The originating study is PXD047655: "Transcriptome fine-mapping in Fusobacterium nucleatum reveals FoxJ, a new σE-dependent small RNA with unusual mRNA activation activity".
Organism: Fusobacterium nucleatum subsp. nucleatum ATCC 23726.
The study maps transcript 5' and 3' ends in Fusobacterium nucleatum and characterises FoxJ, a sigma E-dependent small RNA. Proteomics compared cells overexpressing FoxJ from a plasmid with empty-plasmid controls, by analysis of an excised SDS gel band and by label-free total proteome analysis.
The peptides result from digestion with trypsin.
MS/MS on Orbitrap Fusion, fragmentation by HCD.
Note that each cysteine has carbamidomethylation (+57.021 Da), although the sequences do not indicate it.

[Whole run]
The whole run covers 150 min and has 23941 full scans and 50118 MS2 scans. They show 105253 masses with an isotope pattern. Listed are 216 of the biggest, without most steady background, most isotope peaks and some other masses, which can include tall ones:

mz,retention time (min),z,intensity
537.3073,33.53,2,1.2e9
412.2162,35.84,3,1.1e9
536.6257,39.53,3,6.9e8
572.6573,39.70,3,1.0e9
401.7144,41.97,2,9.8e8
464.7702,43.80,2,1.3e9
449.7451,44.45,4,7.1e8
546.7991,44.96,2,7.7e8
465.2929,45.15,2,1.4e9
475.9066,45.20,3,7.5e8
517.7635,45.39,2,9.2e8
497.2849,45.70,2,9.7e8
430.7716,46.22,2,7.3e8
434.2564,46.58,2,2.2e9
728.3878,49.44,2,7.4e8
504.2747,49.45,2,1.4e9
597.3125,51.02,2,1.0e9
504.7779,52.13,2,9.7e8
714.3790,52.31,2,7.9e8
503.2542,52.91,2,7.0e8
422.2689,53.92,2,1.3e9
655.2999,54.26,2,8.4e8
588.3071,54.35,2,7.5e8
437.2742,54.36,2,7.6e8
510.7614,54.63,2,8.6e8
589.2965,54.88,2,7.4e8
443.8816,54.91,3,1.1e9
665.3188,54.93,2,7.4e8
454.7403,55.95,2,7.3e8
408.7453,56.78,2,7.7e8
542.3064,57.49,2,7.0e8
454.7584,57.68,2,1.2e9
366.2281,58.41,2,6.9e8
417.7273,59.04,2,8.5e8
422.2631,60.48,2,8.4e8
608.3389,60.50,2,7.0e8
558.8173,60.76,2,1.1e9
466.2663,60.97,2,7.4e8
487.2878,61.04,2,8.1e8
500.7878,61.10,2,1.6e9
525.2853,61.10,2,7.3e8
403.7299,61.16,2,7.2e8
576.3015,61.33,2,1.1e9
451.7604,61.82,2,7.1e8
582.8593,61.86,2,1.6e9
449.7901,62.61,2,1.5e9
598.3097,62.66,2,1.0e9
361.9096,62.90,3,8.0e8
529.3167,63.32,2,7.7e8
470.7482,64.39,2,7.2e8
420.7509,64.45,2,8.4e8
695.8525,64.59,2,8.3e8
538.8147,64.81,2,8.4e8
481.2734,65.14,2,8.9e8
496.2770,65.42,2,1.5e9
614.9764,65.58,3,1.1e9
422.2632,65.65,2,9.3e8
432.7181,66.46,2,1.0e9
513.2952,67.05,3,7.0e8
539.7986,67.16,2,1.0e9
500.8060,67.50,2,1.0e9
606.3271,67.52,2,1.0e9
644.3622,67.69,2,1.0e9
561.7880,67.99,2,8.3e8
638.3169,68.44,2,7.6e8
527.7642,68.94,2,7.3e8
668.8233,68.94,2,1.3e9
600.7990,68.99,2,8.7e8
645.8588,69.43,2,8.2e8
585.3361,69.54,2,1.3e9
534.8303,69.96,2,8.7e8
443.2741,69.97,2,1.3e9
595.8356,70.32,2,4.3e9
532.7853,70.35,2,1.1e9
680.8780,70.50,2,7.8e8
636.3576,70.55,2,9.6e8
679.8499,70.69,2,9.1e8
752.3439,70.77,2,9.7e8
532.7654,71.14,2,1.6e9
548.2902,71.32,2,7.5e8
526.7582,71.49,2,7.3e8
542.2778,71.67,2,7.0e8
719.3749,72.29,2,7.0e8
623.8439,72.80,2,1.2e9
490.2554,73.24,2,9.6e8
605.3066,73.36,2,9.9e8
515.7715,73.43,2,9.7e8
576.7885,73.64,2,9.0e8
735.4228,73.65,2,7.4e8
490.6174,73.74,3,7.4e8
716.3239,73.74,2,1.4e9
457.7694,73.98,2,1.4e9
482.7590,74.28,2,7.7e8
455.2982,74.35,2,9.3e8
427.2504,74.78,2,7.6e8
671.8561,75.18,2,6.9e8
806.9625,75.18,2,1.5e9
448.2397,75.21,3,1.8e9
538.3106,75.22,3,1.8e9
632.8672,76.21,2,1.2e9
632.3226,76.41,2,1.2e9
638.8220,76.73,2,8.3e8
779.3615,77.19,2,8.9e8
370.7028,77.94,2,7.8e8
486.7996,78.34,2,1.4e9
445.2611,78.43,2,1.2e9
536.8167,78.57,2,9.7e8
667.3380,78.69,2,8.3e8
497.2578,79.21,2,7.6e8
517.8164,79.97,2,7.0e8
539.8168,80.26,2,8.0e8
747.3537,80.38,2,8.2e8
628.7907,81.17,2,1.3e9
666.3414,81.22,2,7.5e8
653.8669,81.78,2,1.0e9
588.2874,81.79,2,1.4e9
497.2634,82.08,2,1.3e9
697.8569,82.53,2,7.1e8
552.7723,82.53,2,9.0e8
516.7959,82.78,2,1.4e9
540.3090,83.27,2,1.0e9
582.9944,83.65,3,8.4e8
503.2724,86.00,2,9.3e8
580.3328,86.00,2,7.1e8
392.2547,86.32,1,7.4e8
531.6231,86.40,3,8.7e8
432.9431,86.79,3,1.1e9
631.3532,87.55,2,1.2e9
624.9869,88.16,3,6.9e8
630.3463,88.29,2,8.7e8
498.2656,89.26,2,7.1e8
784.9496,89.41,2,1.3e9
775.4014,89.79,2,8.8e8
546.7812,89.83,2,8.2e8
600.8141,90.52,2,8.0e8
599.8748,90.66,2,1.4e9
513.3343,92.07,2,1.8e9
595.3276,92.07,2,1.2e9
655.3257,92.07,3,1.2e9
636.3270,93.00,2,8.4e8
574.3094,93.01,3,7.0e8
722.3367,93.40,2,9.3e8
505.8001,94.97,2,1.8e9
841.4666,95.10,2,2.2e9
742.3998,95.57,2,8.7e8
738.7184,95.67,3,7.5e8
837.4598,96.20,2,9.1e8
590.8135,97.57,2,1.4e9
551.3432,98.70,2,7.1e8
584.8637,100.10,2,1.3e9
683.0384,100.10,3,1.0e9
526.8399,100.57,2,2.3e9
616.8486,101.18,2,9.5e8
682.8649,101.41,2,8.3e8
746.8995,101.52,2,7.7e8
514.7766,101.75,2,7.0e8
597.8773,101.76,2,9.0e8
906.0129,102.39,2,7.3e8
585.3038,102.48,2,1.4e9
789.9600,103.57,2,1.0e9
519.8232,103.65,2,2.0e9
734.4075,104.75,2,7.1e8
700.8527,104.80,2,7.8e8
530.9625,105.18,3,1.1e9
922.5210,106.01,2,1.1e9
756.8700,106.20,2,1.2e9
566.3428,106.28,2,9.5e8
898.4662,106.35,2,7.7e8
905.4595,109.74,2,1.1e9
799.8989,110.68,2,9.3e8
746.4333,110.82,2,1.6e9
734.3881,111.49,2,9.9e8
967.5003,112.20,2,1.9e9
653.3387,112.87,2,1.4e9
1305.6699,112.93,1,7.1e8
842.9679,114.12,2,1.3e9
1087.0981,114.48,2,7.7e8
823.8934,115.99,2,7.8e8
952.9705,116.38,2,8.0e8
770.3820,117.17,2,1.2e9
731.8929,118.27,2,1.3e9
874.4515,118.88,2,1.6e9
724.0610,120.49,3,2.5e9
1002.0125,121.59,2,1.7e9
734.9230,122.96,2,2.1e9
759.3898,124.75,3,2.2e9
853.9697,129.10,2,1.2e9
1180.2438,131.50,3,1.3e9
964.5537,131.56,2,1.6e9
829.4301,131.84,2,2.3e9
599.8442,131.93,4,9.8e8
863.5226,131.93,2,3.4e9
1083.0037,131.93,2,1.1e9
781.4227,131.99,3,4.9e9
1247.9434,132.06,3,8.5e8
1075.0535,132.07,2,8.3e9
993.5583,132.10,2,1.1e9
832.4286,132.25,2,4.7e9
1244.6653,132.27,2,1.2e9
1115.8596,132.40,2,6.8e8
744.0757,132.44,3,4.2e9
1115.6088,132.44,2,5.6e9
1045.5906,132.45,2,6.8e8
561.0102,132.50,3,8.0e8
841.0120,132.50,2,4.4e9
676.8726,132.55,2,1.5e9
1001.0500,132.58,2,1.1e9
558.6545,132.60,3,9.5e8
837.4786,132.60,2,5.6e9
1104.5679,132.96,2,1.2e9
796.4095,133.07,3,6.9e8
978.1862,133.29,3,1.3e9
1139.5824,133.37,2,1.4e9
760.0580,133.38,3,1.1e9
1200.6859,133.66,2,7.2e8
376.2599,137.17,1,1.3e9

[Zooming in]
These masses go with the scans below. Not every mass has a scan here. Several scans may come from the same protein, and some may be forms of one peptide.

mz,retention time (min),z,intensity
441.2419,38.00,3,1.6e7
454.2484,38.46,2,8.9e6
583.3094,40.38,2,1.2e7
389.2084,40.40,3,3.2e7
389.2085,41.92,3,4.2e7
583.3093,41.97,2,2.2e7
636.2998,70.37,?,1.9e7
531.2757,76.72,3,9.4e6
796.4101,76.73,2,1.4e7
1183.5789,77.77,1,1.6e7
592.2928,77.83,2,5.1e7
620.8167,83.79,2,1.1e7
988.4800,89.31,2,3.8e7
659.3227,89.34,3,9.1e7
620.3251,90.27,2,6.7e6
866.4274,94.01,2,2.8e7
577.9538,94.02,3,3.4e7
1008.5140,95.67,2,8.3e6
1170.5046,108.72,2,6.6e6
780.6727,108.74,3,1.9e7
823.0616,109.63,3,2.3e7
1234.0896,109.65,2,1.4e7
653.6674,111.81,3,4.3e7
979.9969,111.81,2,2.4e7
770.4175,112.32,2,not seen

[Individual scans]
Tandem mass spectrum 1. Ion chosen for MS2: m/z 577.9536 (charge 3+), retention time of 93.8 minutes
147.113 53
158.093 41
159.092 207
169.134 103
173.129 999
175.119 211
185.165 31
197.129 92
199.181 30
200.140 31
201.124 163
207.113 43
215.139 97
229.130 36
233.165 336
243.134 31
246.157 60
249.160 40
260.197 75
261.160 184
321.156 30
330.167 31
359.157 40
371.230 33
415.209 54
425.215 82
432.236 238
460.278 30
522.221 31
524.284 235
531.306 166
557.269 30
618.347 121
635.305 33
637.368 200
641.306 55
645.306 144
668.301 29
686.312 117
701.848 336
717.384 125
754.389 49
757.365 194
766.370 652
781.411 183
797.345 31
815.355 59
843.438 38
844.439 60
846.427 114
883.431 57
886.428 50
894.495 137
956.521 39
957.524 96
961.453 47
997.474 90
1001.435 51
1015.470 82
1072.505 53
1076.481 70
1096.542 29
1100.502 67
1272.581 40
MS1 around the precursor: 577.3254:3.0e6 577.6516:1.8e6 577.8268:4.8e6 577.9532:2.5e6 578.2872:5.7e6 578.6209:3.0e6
Putative peptide: SIELGRDDEWVWAR 99%
Peak assignments: 158.09 = y1-NH3 | 159.09 = immonium W | 173.13 = a2 | 175.12 = y1 | 201.12 = b2 | 215.14 = internal-IE-CO | 229.13 = y2-NH3 | 243.13 = internal-IE | 246.16 = y2 | 330.17 = b3 | 415.21 = y3-NH3 | 432.24 = y3 | 531.31 = y4 | 645.31 = y10^2+ | 701.85 = y11^2+ | 717.38 = y5 | 757.37 = y12-H2O^2+ | 766.37 = y12^2+ | 846.43 = y6 | 886.43 = b8 | 961.45 = y7 | 1015.47 = b9 | 1076.48 = y8 | 1272.58 = y10-NH3
Likely also present: FGVHAELENVIVSYR (3+, m/z 578.31): 425.22 = y3 | 524.28 = y4 | 637.37 = y5 | 641.31 = b6 | 754.39 = b7 | 883.43 = b8 | 997.47 = b9 | 1096.54 = b10

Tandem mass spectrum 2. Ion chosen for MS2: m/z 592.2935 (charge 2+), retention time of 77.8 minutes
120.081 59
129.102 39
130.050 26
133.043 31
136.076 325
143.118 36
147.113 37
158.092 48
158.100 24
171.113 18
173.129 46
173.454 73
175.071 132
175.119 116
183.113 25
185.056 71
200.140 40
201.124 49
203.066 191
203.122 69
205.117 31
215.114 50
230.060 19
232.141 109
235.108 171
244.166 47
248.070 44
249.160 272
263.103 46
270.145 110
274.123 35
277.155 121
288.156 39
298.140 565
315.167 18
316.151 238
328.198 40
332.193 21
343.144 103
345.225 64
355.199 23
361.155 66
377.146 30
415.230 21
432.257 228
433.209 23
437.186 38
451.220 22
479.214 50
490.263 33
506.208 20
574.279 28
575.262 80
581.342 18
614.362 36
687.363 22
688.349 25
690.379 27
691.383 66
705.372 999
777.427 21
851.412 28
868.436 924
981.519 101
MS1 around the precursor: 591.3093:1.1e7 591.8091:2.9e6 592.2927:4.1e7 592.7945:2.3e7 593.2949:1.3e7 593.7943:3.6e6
Putative peptide: DSLYICSIGR 99%
Peak assignments: 133.04 = immonium C(cam) | 136.08 = immonium Y | 143.12 = internal-IG-CO | 158.09 = y1-NH3 | 171.11 = internal-IG | 173.13 = internal-SL-CO | 175.07 = a2 | 175.12 = y1 | 183.11 = internal-SL-H2O | 185.06 = b2-H2O | 201.12 = internal-SL | 203.07 = b2 | 215.11 = y2-NH3 | 230.06 = internal-CS-H2O | 232.14 = y2 | 248.07 = internal-CS | 249.16 = internal-LY-CO | 274.12 = internal-IC | 277.16 = internal-LY | 288.16 = a3 | 298.14 = b3-H2O | 316.15 = b3 | 328.20 = y3-NH3 | 343.14 = internal-ICS-H2O | 345.23 = y3 | 361.16 = internal-ICS | 415.23 = y4-NH3 | 432.26 = y4 | 437.19 = internal-YIC | 451.22 = a4 | 479.21 = b4 | 575.26 = y5-NH3 | 687.36 = y6-H2O | 688.35 = y6-NH3 | 705.37 = y6 | 851.41 = y7-NH3 | 868.44 = y7 | 981.52 = y8

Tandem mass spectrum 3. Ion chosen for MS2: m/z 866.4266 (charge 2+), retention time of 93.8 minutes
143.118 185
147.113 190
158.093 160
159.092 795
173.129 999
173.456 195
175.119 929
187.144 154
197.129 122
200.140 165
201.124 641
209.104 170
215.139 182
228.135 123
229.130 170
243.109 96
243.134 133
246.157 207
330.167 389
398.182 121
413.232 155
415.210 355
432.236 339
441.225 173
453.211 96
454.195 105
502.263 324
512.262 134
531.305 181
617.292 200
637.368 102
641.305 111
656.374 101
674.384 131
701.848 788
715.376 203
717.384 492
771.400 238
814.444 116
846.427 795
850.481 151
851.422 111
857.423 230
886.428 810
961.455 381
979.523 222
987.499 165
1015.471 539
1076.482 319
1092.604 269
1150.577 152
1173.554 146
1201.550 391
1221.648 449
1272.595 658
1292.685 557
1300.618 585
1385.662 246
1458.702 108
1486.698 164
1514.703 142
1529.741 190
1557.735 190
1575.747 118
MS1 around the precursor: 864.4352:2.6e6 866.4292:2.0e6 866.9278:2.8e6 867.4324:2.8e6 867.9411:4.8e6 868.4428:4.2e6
Same neutral mass as scan 1, in a different charge state and at about the same time. Shared peaks include that scan's y2, y3, y4, y5, y6, y7, y8 and y11^2+.
Putative peptide: SIELGRDDEWVWAR 99%
Peak assignments: 158.09 = y1-NH3 | 159.09 = immonium W | 173.13 = a2 | 175.12 = y1 | 201.12 = b2 | 215.14 = internal-IE-CO | 229.13 = y2-NH3 | 243.13 = internal-IE | 246.16 = y2 | 330.17 = b3 | 415.21 = y3-NH3 | 432.24 = y3 | 531.31 = y4 | 656.37 = b6 | 701.85 = y11^2+ | 717.38 = y5 | 771.40 = b7 | 846.43 = y6 | 857.42 = prec-H2O^2+ | 886.43 = b8 | 961.46 = y7 | 1015.47 = b9 | 1076.48 = y8 | 1173.55 = a10 | 1201.55 = b10 | 1300.62 = b11 | 1385.66 = y11-NH3 | 1458.70 = a12 | 1486.70 = b12 | 1514.70 = y12-NH3 | 1529.74 = a13 | 1557.74 = b13

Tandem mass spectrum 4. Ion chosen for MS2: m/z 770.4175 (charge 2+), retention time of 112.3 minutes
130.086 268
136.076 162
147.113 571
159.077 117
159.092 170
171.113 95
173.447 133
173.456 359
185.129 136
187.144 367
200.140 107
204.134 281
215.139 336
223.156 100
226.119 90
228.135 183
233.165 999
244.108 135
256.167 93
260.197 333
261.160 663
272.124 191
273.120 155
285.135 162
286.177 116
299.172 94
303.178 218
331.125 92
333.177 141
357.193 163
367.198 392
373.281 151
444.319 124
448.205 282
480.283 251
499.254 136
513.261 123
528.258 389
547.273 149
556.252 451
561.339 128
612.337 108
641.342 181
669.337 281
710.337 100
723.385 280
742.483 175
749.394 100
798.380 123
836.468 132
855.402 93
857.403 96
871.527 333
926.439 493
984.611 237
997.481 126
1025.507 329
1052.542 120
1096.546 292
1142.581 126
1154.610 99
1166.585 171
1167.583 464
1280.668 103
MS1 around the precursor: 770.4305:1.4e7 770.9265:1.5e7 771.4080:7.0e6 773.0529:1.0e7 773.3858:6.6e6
Putative peptide: IFINSEIGWLYGK 99%
Peak assignments: 130.09 = y1-NH3 | 136.08 = immonium Y | 147.11 = y1 | 159.09 = immonium W | 204.13 = y2 | 233.17 = a2 | 261.16 = b2 | 331.13 = internal-NSE | 357.19 = internal-IGW | 367.20 = y3 | 480.28 = y4 | 723.39 = y6 | 836.47 = y7 | 1052.54 = y9 | 1166.59 = y10

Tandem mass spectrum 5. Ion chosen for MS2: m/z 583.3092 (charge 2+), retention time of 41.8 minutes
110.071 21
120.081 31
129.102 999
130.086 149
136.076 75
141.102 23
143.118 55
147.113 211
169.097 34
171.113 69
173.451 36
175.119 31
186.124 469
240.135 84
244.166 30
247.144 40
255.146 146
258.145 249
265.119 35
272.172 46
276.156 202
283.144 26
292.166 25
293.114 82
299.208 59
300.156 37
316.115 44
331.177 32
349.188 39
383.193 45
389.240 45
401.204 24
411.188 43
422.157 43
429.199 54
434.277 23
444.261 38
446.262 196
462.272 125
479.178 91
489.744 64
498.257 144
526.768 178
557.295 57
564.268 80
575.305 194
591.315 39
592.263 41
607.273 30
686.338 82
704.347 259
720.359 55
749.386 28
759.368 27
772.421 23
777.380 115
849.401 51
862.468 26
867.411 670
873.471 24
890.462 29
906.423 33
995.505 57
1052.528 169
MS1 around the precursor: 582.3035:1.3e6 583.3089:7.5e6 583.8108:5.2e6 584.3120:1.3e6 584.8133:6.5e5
Putative peptide: LGKYEEGIEK 99%
Peak assignments: 129.10 = y1-H2O | 130.09 = y1-NH3 | 136.08 = immonium Y | 143.12 = a2 | 147.11 = y1 | 171.11 = b2 | 186.12 = internal-GK | 258.15 = y2-H2O | 265.12 = internal-YE-CO | 276.16 = y2 | 292.17 = internal-KY | 293.11 = internal-YE | 299.21 = b3 | 300.16 = internal-EGI | 316.12 = internal-EEG | 349.19 = internal-GKY | 389.24 = y3 | 422.16 = internal-YEE | 429.20 = internal-EEGI | 434.28 = a4 | 444.26 = b4-H2O | 446.26 = y4 | 462.27 = b4 | 479.18 = internal-YEEG | 489.74 = y8-NH3^2+ | 498.26 = y8^2+ | 526.77 = y9^2+ | 557.30 = y5-H2O | 575.31 = y5 | 591.32 = b5 | 686.34 = y6-H2O | 704.35 = y6 | 720.36 = b6 | 749.39 = a7 | 759.37 = b7-H2O | 777.38 = b7 | 849.40 = y7-H2O | 862.47 = a8 | 867.41 = y7 | 890.46 = b8 | 995.51 = y8 | 1052.53 = y9

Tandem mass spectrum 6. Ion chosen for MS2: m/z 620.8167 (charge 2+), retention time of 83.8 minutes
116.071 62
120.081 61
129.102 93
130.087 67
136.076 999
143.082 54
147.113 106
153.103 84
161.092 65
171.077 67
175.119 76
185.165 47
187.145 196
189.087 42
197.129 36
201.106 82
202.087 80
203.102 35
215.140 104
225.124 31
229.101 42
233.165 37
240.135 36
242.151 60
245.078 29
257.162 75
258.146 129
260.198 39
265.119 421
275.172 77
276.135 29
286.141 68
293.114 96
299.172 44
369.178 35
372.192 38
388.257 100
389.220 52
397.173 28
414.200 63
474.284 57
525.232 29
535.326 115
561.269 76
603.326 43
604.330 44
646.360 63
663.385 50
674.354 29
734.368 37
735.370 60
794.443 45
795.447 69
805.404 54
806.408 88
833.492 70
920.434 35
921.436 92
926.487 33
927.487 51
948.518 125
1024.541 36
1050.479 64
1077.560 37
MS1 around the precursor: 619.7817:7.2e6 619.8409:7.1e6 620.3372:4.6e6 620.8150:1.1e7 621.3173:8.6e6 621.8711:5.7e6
Putative peptide: YEDGLQFLQK 99%
Peak assignments: 120.08 = immonium F | 129.10 = y1-H2O | 130.09 = y1-NH3 | 136.08 = immonium Y | 147.11 = y1 | 242.15 = internal-LQ | 245.08 = internal-ED | 257.16 = y2-H2O | 258.15 = y2-NH3 | 265.12 = a2 | 275.17 = y2 | 276.14 = internal-QF | 286.14 = internal-DGL | 293.11 = b2 | 299.17 = internal-GLQ | 388.26 = y3 | 389.22 = internal-LQF | 414.20 = internal-DGLQ | 535.33 = y4 | 646.36 = y5-NH3 | 663.39 = y5 | 833.49 = y7 | 948.52 = y8 | 1077.56 = y9
Likely also present: STEDAMEWIR (2+, m/z 619.28): 175.12 = y1 | 189.09 = b2 | 474.28 = y3 | 603.33 = y4 | 734.37 = y5 | 805.40 = y6 | 920.43 = y7

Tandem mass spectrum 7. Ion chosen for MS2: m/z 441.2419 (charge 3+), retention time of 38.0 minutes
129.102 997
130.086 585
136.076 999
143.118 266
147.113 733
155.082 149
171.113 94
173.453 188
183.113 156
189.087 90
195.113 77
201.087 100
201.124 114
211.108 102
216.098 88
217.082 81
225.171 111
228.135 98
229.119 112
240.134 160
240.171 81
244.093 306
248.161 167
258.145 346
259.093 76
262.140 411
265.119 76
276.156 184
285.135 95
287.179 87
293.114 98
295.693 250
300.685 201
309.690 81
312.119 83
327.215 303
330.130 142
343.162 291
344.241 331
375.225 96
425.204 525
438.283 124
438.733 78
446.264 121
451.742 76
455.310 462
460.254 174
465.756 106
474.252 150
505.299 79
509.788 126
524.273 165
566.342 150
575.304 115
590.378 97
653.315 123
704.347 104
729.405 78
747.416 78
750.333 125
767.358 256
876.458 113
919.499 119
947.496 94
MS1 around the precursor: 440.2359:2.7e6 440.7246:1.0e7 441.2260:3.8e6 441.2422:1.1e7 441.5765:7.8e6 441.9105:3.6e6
Putative peptide: RLGKYEEAVEK 99%
Peak assignments: 129.10 = y1-H2O | 130.09 = y1-NH3 | 136.08 = immonium Y | 143.12 = internal-LG-CO | 147.11 = y1 | 171.11 = internal-LG | 201.09 = internal-EA | 201.12 = internal-VE-CO | 211.11 = internal-VE-H2O | 229.12 = internal-VE | 258.15 = y2-H2O | 259.09 = internal-EE | 265.12 = internal-YE-CO | 276.16 = y2 | 293.11 = internal-YE | 300.69 = b5-H2O^2+ | 309.69 = b5^2+ | 312.12 = internal-EEA-H2O | 327.22 = b3 | 330.13 = internal-EEA | 375.23 = y3 | 425.20 = y7-H2O^2+ | 438.28 = b4-NH3 | 438.73 = b7^2+ | 446.26 = y4 | 455.31 = b4 | 474.25 = b8^2+ | 575.30 = y5 | 704.35 = y6 | 729.41 = b6-H2O | 747.42 = b6 | 876.46 = b7 | 919.50 = a8 | 947.50 = b8

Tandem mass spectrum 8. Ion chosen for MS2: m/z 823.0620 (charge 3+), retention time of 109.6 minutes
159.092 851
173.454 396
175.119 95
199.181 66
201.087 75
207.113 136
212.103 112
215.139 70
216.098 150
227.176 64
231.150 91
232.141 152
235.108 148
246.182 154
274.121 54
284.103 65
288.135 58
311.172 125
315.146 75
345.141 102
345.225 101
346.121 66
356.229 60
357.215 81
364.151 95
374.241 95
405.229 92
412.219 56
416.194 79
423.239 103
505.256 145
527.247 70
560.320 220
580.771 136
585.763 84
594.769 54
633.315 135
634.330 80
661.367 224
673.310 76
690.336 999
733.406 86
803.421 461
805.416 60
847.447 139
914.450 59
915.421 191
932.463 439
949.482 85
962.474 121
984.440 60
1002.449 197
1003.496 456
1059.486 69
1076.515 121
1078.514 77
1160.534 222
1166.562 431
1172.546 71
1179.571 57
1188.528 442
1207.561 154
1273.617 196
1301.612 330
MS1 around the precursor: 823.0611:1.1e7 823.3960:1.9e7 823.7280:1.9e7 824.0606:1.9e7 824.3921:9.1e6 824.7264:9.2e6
Putative peptide: SQELGREDSWIYAEIGQCLGR 99%
Peak assignments: 159.09 = immonium W | 175.12 = y1 | 201.09 = internal-AE | 207.11 = internal-YA-CO | 216.10 = b2 | 232.14 = y2 | 235.11 = internal-YA | 274.12 = internal-SW | 345.14 = b3 | 345.23 = y3 | 346.12 = internal-GQC | 364.15 = internal-YAE | 505.26 = y4 | 585.76 = b10-H2O^2+ | 594.77 = b10^2+ | 633.32 = y5 | 673.31 = y6-NH3 | 690.34 = y6 | 803.42 = y7 | 914.45 = y8-H2O | 915.42 = b8 | 932.46 = y8 | 984.44 = b9-H2O | 1002.45 = b9 | 1003.50 = y9 | 1160.53 = a10 | 1166.56 = y10 | 1188.53 = b10 | 1273.62 = a11 | 1301.61 = b11

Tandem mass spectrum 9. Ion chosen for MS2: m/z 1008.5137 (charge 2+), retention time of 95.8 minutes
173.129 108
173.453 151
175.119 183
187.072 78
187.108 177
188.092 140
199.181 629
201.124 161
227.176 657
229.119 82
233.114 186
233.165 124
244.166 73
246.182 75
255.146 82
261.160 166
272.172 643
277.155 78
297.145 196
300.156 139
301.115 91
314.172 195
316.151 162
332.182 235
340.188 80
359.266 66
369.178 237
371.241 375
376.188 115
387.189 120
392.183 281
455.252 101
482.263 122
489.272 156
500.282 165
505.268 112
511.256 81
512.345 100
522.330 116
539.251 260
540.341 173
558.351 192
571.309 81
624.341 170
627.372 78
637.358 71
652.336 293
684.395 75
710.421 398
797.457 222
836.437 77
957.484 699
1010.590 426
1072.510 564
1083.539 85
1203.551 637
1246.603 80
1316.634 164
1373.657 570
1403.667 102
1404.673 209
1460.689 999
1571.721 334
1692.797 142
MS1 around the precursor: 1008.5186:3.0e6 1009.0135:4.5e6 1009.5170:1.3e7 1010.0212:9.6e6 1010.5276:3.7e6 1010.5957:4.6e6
Putative peptide: LSLDALGTYAESDEYLKK 60%
Peak assignments: 173.13 = a2 | 201.12 = b2 | 482.26 = b5-H2O | 1403.67 = y12

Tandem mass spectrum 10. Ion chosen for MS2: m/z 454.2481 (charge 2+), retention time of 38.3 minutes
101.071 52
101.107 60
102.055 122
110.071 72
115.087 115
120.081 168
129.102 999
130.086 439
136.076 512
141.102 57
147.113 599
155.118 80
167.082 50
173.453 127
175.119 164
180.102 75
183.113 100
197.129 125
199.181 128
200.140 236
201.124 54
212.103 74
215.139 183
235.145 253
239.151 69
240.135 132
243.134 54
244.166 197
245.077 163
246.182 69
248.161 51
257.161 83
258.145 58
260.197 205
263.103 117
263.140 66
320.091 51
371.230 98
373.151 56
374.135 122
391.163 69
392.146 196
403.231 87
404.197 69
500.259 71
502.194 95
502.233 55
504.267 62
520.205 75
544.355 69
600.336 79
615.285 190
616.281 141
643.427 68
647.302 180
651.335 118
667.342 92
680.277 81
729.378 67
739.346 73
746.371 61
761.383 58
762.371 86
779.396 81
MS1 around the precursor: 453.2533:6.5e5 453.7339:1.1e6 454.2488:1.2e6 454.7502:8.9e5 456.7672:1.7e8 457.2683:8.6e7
Putative peptide: KQFDEIK 99%
Peak assignments: 101.07 = immonium Q | 101.11 = a1 | 102.06 = immonium E | 120.08 = immonium F | 129.10 = y1-H2O | 130.09 = y1-NH3 | 147.11 = y1 | 239.15 = b2-H2O | 240.14 = b2-NH3 | 257.16 = b2 | 260.20 = y2 | 371.23 = y3-H2O | 374.14 = internal-FDE-H2O | 391.16 = internal-QFD | 392.15 = internal-FDE | 502.23 = b4-NH3 | 504.27 = y4 | 520.21 = internal-QFDE | 651.34 = y5 | 761.38 = b6 | 762.37 = y6-NH3 | 779.40 = y6

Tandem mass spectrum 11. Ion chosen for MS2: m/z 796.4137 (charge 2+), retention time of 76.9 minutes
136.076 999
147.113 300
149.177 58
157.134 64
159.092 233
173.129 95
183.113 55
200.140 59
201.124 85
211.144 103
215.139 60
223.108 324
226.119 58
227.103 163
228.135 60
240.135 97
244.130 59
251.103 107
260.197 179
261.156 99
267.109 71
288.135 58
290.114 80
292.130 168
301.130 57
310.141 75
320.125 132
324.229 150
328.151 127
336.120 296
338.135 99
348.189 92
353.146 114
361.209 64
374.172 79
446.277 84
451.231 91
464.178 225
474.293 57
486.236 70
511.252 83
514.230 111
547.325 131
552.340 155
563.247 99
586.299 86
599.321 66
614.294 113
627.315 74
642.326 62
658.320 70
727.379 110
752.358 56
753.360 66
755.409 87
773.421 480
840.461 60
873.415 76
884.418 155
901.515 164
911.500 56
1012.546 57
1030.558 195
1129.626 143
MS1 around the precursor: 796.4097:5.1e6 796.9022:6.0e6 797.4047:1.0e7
Putative peptide: ALEHYLIAYEQNK 99%
Peak assignments: 136.08 = immonium Y | 147.11 = y1 | 157.13 = a2 | 244.13 = y2-NH3 | 261.16 = y2 | 451.23 = b4 | 586.30 = a5 | 614.29 = b5 | 727.38 = b6 | 752.36 = y6 | 840.46 = b7 | 911.50 = b8
Likely also present: DGYQVEKPETWLK (2+, m/z 796.90): 260.20 = y2 | 336.12 = b3 | 446.28 = y3 | 464.18 = b4 | 547.33 = y4 | 563.25 = b5 | 773.42 = y6 | 901.52 = y7 | 1030.56 = y8 | 1129.63 = y9

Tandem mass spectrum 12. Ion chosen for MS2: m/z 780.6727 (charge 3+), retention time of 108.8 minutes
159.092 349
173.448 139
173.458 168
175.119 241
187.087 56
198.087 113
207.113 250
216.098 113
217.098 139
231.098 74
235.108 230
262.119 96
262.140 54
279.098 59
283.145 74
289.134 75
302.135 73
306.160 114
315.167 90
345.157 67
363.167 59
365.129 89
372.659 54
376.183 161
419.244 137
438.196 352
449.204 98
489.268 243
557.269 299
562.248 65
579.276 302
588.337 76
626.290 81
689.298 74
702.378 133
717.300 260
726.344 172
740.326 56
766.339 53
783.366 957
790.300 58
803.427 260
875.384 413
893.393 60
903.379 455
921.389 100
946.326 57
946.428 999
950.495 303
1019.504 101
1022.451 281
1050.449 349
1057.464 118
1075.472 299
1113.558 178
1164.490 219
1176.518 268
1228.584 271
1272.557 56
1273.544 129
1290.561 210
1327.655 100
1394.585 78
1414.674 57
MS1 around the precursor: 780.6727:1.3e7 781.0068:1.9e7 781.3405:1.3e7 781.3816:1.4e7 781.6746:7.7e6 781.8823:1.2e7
Putative peptide: LGRDDCWFNTEYGFCLMR 99%
Peak assignments: 159.09 = immonium W | 175.12 = y1 | 198.09 = internal-NT-H2O | 216.10 = internal-NT | 231.10 = internal-TE | 262.12 = internal-FN | 289.13 = y2-NH3 | 306.16 = y2 | 345.16 = internal-FNT-H2O | 363.17 = internal-FNT | 365.13 = internal-GFC | 419.24 = y3 | 557.27 = b5 | 562.25 = y4-NH3 | 579.28 = y4 | 717.30 = b6 | 726.34 = y5 | 766.34 = y6-NH3 | 783.37 = y6 | 875.38 = a7 | 903.38 = b7 | 946.43 = y7 | 1022.45 = a8 | 1050.45 = b8 | 1057.46 = y8-H2O | 1075.47 = y8 | 1164.49 = b9 | 1176.52 = y9 | 1272.56 = y10-H2O | 1273.54 = y10-NH3 | 1290.56 = y10 | 1394.59 = b11
Likely also present: FSVDYFTNVLNDK (2+, m/z 781.38): 235.11 = b2 | 262.14 = y2 | 376.18 = y3 | 449.20 = b4 | 489.27 = y4 | 588.34 = y5 | 702.38 = y6 | 803.43 = y7 | 950.50 = y8 | 1113.56 = y9 | 1228.58 = y10 | 1327.66 = y11

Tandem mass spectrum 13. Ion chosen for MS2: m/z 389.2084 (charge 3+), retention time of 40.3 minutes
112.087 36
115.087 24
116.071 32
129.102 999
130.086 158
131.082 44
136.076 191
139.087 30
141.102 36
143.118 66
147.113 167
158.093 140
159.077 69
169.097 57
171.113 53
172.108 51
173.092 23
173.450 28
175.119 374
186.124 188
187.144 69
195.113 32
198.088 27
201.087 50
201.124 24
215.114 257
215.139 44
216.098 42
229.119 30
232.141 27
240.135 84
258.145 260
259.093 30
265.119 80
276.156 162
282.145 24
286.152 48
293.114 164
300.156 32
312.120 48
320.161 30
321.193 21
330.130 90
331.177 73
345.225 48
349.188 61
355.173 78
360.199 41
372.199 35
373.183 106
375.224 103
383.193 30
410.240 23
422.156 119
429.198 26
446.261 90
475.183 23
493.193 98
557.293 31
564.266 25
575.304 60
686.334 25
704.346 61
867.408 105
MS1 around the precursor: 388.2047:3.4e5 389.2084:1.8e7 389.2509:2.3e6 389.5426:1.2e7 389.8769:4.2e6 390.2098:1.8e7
Compared with scan 7, the neutral mass is about 156.10 Da lighter. Recurring here: that scan's y1, y2, y3, y4, y5 and y6. Shifted by that mass: scan 7's b3 to 171.11 (b2 here).
Putative peptide: LGKYEEAVEK 90%; alternatively LGKYEEGIEK 5%
Peak assignments (top candidate): 129.10 = y1-H2O | 130.09 = y1-NH3 | 136.08 = immonium Y | 141.10 = b3-H2O^2+ | 143.12 = a2 | 147.11 = y1 | 171.11 = b2 | 258.15 = y2-H2O | 276.16 = y2 | 282.15 = internal-EAV-H2O | 300.16 = internal-EAV | 312.12 = internal-EEA-H2O | 330.13 = internal-EEA | 349.19 = internal-GKY | 375.22 = y3 | 422.16 = internal-YEE | 429.20 = internal-EEAV | 446.26 = y4 | 493.19 = internal-YEEA | 557.29 = y5-H2O | 575.30 = y5 | 686.33 = y6-H2O | 704.35 = y6 | 867.41 = y7

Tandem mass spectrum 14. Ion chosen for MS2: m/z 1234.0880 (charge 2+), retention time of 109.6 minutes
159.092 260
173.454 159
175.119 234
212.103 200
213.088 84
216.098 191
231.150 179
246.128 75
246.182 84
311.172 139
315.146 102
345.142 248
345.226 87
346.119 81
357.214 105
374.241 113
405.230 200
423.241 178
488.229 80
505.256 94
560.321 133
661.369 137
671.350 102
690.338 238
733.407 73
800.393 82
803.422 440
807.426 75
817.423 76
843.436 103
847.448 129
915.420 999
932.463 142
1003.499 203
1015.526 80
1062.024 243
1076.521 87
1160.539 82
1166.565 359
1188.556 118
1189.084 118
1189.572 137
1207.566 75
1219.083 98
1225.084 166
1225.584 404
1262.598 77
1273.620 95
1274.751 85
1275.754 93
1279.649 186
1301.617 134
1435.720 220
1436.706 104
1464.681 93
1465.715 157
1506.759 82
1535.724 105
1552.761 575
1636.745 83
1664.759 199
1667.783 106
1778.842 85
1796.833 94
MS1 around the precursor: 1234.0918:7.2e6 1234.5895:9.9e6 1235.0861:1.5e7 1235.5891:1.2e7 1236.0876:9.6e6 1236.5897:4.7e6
Same neutral mass as scan 8, at another charge and at about the same time. Shared peaks include that scan's y1, y3, y4, y6, y7, y8, y9 and y10.
Putative peptide: SQELGREDSWIYAEIGQCLGR 99%
Peak assignments: 159.09 = immonium W | 175.12 = y1 | 216.10 = b2 | 345.14 = b3 | 345.23 = y3 | 346.12 = internal-GQC | 488.23 = y4-NH3 | 505.26 = y4 | 671.35 = b6 | 690.34 = y6 | 800.39 = b7 | 803.42 = y7 | 915.42 = b8 | 932.46 = y8 | 1003.50 = y9 | 1062.02 = y18^2+ | 1166.57 = y10 | 1225.08 = prec-H2O^2+ | 1225.58 = prec-NH3^2+ | 1273.62 = a11 | 1279.65 = y11 | 1301.62 = b11 | 1464.68 = b12 | 1535.72 = b13 | 1552.76 = y13 | 1664.76 = b14 | 1667.78 = y14 | 1796.83 = y15

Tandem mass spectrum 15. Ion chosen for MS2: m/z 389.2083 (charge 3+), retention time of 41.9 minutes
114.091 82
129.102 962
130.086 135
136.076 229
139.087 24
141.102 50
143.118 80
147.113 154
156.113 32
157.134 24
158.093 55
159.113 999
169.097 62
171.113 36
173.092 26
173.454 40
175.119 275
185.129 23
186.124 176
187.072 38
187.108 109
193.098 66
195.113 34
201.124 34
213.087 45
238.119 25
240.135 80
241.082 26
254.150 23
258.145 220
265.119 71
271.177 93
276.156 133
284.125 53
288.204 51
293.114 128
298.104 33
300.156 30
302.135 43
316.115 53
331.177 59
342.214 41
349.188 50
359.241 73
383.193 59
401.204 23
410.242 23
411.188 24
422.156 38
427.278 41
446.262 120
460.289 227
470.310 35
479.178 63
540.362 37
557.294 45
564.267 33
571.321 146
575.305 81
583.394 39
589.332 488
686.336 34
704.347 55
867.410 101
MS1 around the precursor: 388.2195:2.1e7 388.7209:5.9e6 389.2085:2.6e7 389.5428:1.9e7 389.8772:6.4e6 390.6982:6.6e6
The same neutral mass as scan 5, at another charge and at about the same time. The peaks in common include that scan's b2, y1, y2, y4, y5, y6 and y7.
Putative peptide: LGKYEEGIEK 70%; alternatively LGKYEEAVEK 30%
Peak assignments (top candidate): 129.10 = y1-H2O | 130.09 = y1-NH3 | 136.08 = immonium Y | 141.10 = b3-H2O^2+ | 143.12 = a2 | 147.11 = y1 | 171.11 = b2 | 258.15 = y2-H2O | 276.16 = y2 | 298.10 = internal-EEG-H2O | 300.16 = internal-EGI | 316.12 = internal-EEG | 349.19 = internal-GKY | 422.16 = internal-YEE | 446.26 = y4 | 479.18 = internal-YEEG | 557.29 = y5-H2O | 575.31 = y5 | 686.34 = y6-H2O | 704.35 = y6 | 867.41 = y7

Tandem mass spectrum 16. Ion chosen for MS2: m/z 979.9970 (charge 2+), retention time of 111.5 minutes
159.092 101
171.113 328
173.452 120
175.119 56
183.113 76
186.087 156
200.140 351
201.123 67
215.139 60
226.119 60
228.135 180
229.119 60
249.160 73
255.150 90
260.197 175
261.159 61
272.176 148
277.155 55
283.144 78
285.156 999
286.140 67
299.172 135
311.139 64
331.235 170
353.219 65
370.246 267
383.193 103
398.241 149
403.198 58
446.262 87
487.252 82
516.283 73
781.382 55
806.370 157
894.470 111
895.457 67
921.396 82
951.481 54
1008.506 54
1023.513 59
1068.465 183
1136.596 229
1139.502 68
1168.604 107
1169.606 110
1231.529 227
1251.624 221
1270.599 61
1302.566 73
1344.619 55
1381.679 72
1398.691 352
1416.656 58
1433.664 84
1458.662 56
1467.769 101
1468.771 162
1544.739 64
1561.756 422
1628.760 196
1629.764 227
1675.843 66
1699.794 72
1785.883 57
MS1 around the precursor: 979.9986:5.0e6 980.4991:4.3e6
Putative peptide: VANIYFDLERYEDALK 99%
Peak assignments: 171.11 = b2 | 186.09 = internal-AN | 200.14 = internal-NI-CO | 201.12 = internal-DL-CO | 228.14 = internal-NI | 229.12 = internal-DL | 249.16 = internal-IY-CO | 260.20 = y2 | 277.16 = internal-IY | 283.14 = internal-YF-CO | 285.16 = b3 | 299.17 = internal-ANI | 311.14 = internal-YF | 331.24 = y3 | 370.25 = a4 | 398.24 = b4 | 446.26 = y4 | 781.38 = y12^2+ | 806.37 = b7-NH3 | 894.47 = y7 | 1023.51 = y8 | 1136.60 = y9 | 1251.62 = y10 | 1398.69 = y11 | 1544.74 = y12-NH3 | 1561.76 = y12 | 1628.76 = b13 | 1629.76 = b13 13C | 1699.79 = b14

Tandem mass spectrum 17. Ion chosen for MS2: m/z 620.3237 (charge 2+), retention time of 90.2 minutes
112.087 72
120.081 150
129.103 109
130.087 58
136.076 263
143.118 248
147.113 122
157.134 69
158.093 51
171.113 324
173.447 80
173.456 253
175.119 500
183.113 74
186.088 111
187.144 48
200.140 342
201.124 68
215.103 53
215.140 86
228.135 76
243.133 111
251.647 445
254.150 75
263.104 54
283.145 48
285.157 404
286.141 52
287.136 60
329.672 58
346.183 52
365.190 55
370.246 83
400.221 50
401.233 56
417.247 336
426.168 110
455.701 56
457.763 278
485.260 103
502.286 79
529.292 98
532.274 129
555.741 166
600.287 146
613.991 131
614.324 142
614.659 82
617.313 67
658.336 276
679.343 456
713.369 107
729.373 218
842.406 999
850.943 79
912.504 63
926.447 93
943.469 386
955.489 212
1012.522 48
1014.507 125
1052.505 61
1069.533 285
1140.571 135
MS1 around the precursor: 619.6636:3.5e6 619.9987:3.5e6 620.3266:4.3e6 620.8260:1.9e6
Compared with scan 16, this peptide measures about 719.35 Da lighter. Recurring here: that scan's b2 and b3. Shifted by that mass: that scan's y7 to 175.12 (y1 here), y9 to 417.25 (y3 here), y10 to 532.27 (y4 here), y11 to 679.34 (y5 here), y12 to 842.41 (y6 here).
Putative peptide: VANIYFDLER 99%
Peak assignments: 112.09 = immonium R-NH3 | 120.08 = immonium F | 136.08 = immonium Y | 143.12 = a2 | 158.09 = y1-NH3 | 171.11 = b2 | 175.12 = y1 | 186.09 = internal-AN | 200.14 = internal-NI-CO | 215.14 = internal-LE-CO | 228.14 = internal-NI | 243.13 = internal-LE | 263.10 = internal-FD | 285.16 = b3 | 287.14 = y2-NH3 | 400.22 = y3-NH3 | 417.25 = y3 | 426.17 = internal-YFD | 532.27 = y4 | 679.34 = y5 | 842.41 = y6 | 955.49 = y7 | 1052.51 = y8-NH3 | 1069.53 = y8 | 1140.57 = y9
Likely also present: RMLQEAVDALIDNGRR (3+, m/z 619.66): 401.23 = b3 | 502.29 = y4 | 529.29 = b4 | 617.31 = y5 | 658.34 = b5 | 729.37 = b6 | 943.47 = b8 | 1014.51 = b9

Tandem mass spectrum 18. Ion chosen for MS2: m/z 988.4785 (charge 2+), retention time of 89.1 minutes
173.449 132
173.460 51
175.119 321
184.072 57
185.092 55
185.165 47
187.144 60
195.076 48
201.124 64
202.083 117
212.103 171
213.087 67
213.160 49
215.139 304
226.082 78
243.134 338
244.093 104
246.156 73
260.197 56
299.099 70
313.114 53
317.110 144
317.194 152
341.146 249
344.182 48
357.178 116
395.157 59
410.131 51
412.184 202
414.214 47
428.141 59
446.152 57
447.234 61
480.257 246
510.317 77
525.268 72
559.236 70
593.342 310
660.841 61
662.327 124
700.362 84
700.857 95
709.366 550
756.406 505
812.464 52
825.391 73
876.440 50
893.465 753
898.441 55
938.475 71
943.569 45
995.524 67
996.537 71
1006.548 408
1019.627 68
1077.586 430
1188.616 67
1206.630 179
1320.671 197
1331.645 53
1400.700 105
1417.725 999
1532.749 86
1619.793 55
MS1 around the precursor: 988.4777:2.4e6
Putative peptide: IENSDPNEALHYLYAAR 99%
Peak assignments: 175.12 = y1 | 184.07 = internal-NS-H2O | 185.09 = internal-DP-CO | 202.08 = internal-NS | 212.10 = internal-PN | 213.09 = internal-DP | 215.14 = a2 | 226.08 = internal-EN-H2O | 243.13 = b2 | 244.09 = internal-EN | 246.16 = y2 | 299.10 = internal-NSD-H2O | 317.11 = internal-NSD | 317.19 = y3 | 341.15 = internal-PNE | 357.18 = b3 | 412.18 = internal-PNEA | 414.21 = internal-LHY | 446.15 = internal-ENSD | 480.26 = y4 | 525.27 = internal-PNEAL | 559.24 = b5 | 593.34 = y5 | 660.84 = y11^2+ | 662.33 = internal-PNEALH | 700.36 = y12-H2O^2+ | 700.86 = y12-NH3^2+ | 709.37 = y12^2+ | 756.41 = y6 | 876.44 = y7-NH3 | 893.47 = y7 | 1006.55 = y8 | 1077.59 = y9 | 1188.62 = y10-H2O | 1206.63 = y10 | 1320.67 = y11 | 1400.70 = y12-NH3 | 1417.73 = y12 | 1532.75 = y13 | 1619.79 = y14

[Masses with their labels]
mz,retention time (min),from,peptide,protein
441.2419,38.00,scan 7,RLGKYEEAVEK,Tetratricopeptide repeat protein (D5RB92)
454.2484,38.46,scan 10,KQFDEIK,Tetratricopeptide repeat protein (D5RB92)
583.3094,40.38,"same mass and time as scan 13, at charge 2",LGKYEEAVEK,Tetratricopeptide repeat protein (D5RB92)
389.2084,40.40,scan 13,LGKYEEAVEK,Tetratricopeptide repeat protein (D5RB92)
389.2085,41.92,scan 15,LGKYEEGIEK (uncertain),"Tetratricopeptide repeat protein (D5RB92), if the peptide is right"
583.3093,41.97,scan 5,LGKYEEGIEK,Tetratricopeptide repeat protein (D5RB92)
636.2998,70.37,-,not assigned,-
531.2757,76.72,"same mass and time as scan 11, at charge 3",ALEHYLIAYEQNK,Tetratricopeptide repeat protein (D5RB92)
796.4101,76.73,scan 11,ALEHYLIAYEQNK,Tetratricopeptide repeat protein (D5RB92)
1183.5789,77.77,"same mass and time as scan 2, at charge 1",DSLYICSIGR,Tetratricopeptide repeat protein (D5RB92)
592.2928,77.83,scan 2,DSLYICSIGR,Tetratricopeptide repeat protein (D5RB92)
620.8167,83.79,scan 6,YEDGLQFLQK,Tetratricopeptide repeat protein (D5RB92)
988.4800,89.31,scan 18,IENSDPNEALHYLYAAR,Tetratricopeptide repeat protein (D5RB92)
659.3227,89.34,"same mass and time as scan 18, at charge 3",IENSDPNEALHYLYAAR,Tetratricopeptide repeat protein (D5RB92)
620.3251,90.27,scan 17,VANIYFDLER,Tetratricopeptide repeat protein (D5RB92)
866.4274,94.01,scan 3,SIELGRDDEWVWAR,Tetratricopeptide repeat protein (D5RB92)
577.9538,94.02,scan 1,SIELGRDDEWVWAR,Tetratricopeptide repeat protein (D5RB92)
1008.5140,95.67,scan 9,LSLDALGTYAESDEYLKK (uncertain),"Tetratricopeptide repeat protein (D5RB92), if the peptide is right"
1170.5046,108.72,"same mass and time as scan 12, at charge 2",LGRDDCWFNTEYGFCLMR,Tetratricopeptide repeat protein (D5RB92)
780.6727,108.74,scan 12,LGRDDCWFNTEYGFCLMR,Tetratricopeptide repeat protein (D5RB92)
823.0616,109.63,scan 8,SQELGREDSWIYAEIGQCLGR,Tetratricopeptide repeat protein (D5RB92)
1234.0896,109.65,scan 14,SQELGREDSWIYAEIGQCLGR,Tetratricopeptide repeat protein (D5RB92)
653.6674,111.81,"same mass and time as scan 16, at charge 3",VANIYFDLERYEDALK,Tetratricopeptide repeat protein (D5RB92)
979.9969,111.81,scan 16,VANIYFDLERYEDALK,Tetratricopeptide repeat protein (D5RB92)
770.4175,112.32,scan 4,IFINSEIGWLYGK,Tetratricopeptide repeat protein (D5RB92)

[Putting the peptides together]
- Scans 1, 2, 3, 4, 5, 6, 7, 8, 10, 11, 12, 13, 14, 16, 17 and 18: 14 peptides of Tetratricopeptide repeat protein (HMPREF0397_0477, D5RB92). These scans cover residues 419-436, 514-526, 545-585, 606-635, 670-699, 716-725, 729-739 and 797-803 of its 813 residues. Scans 9 and 15 may belong here too.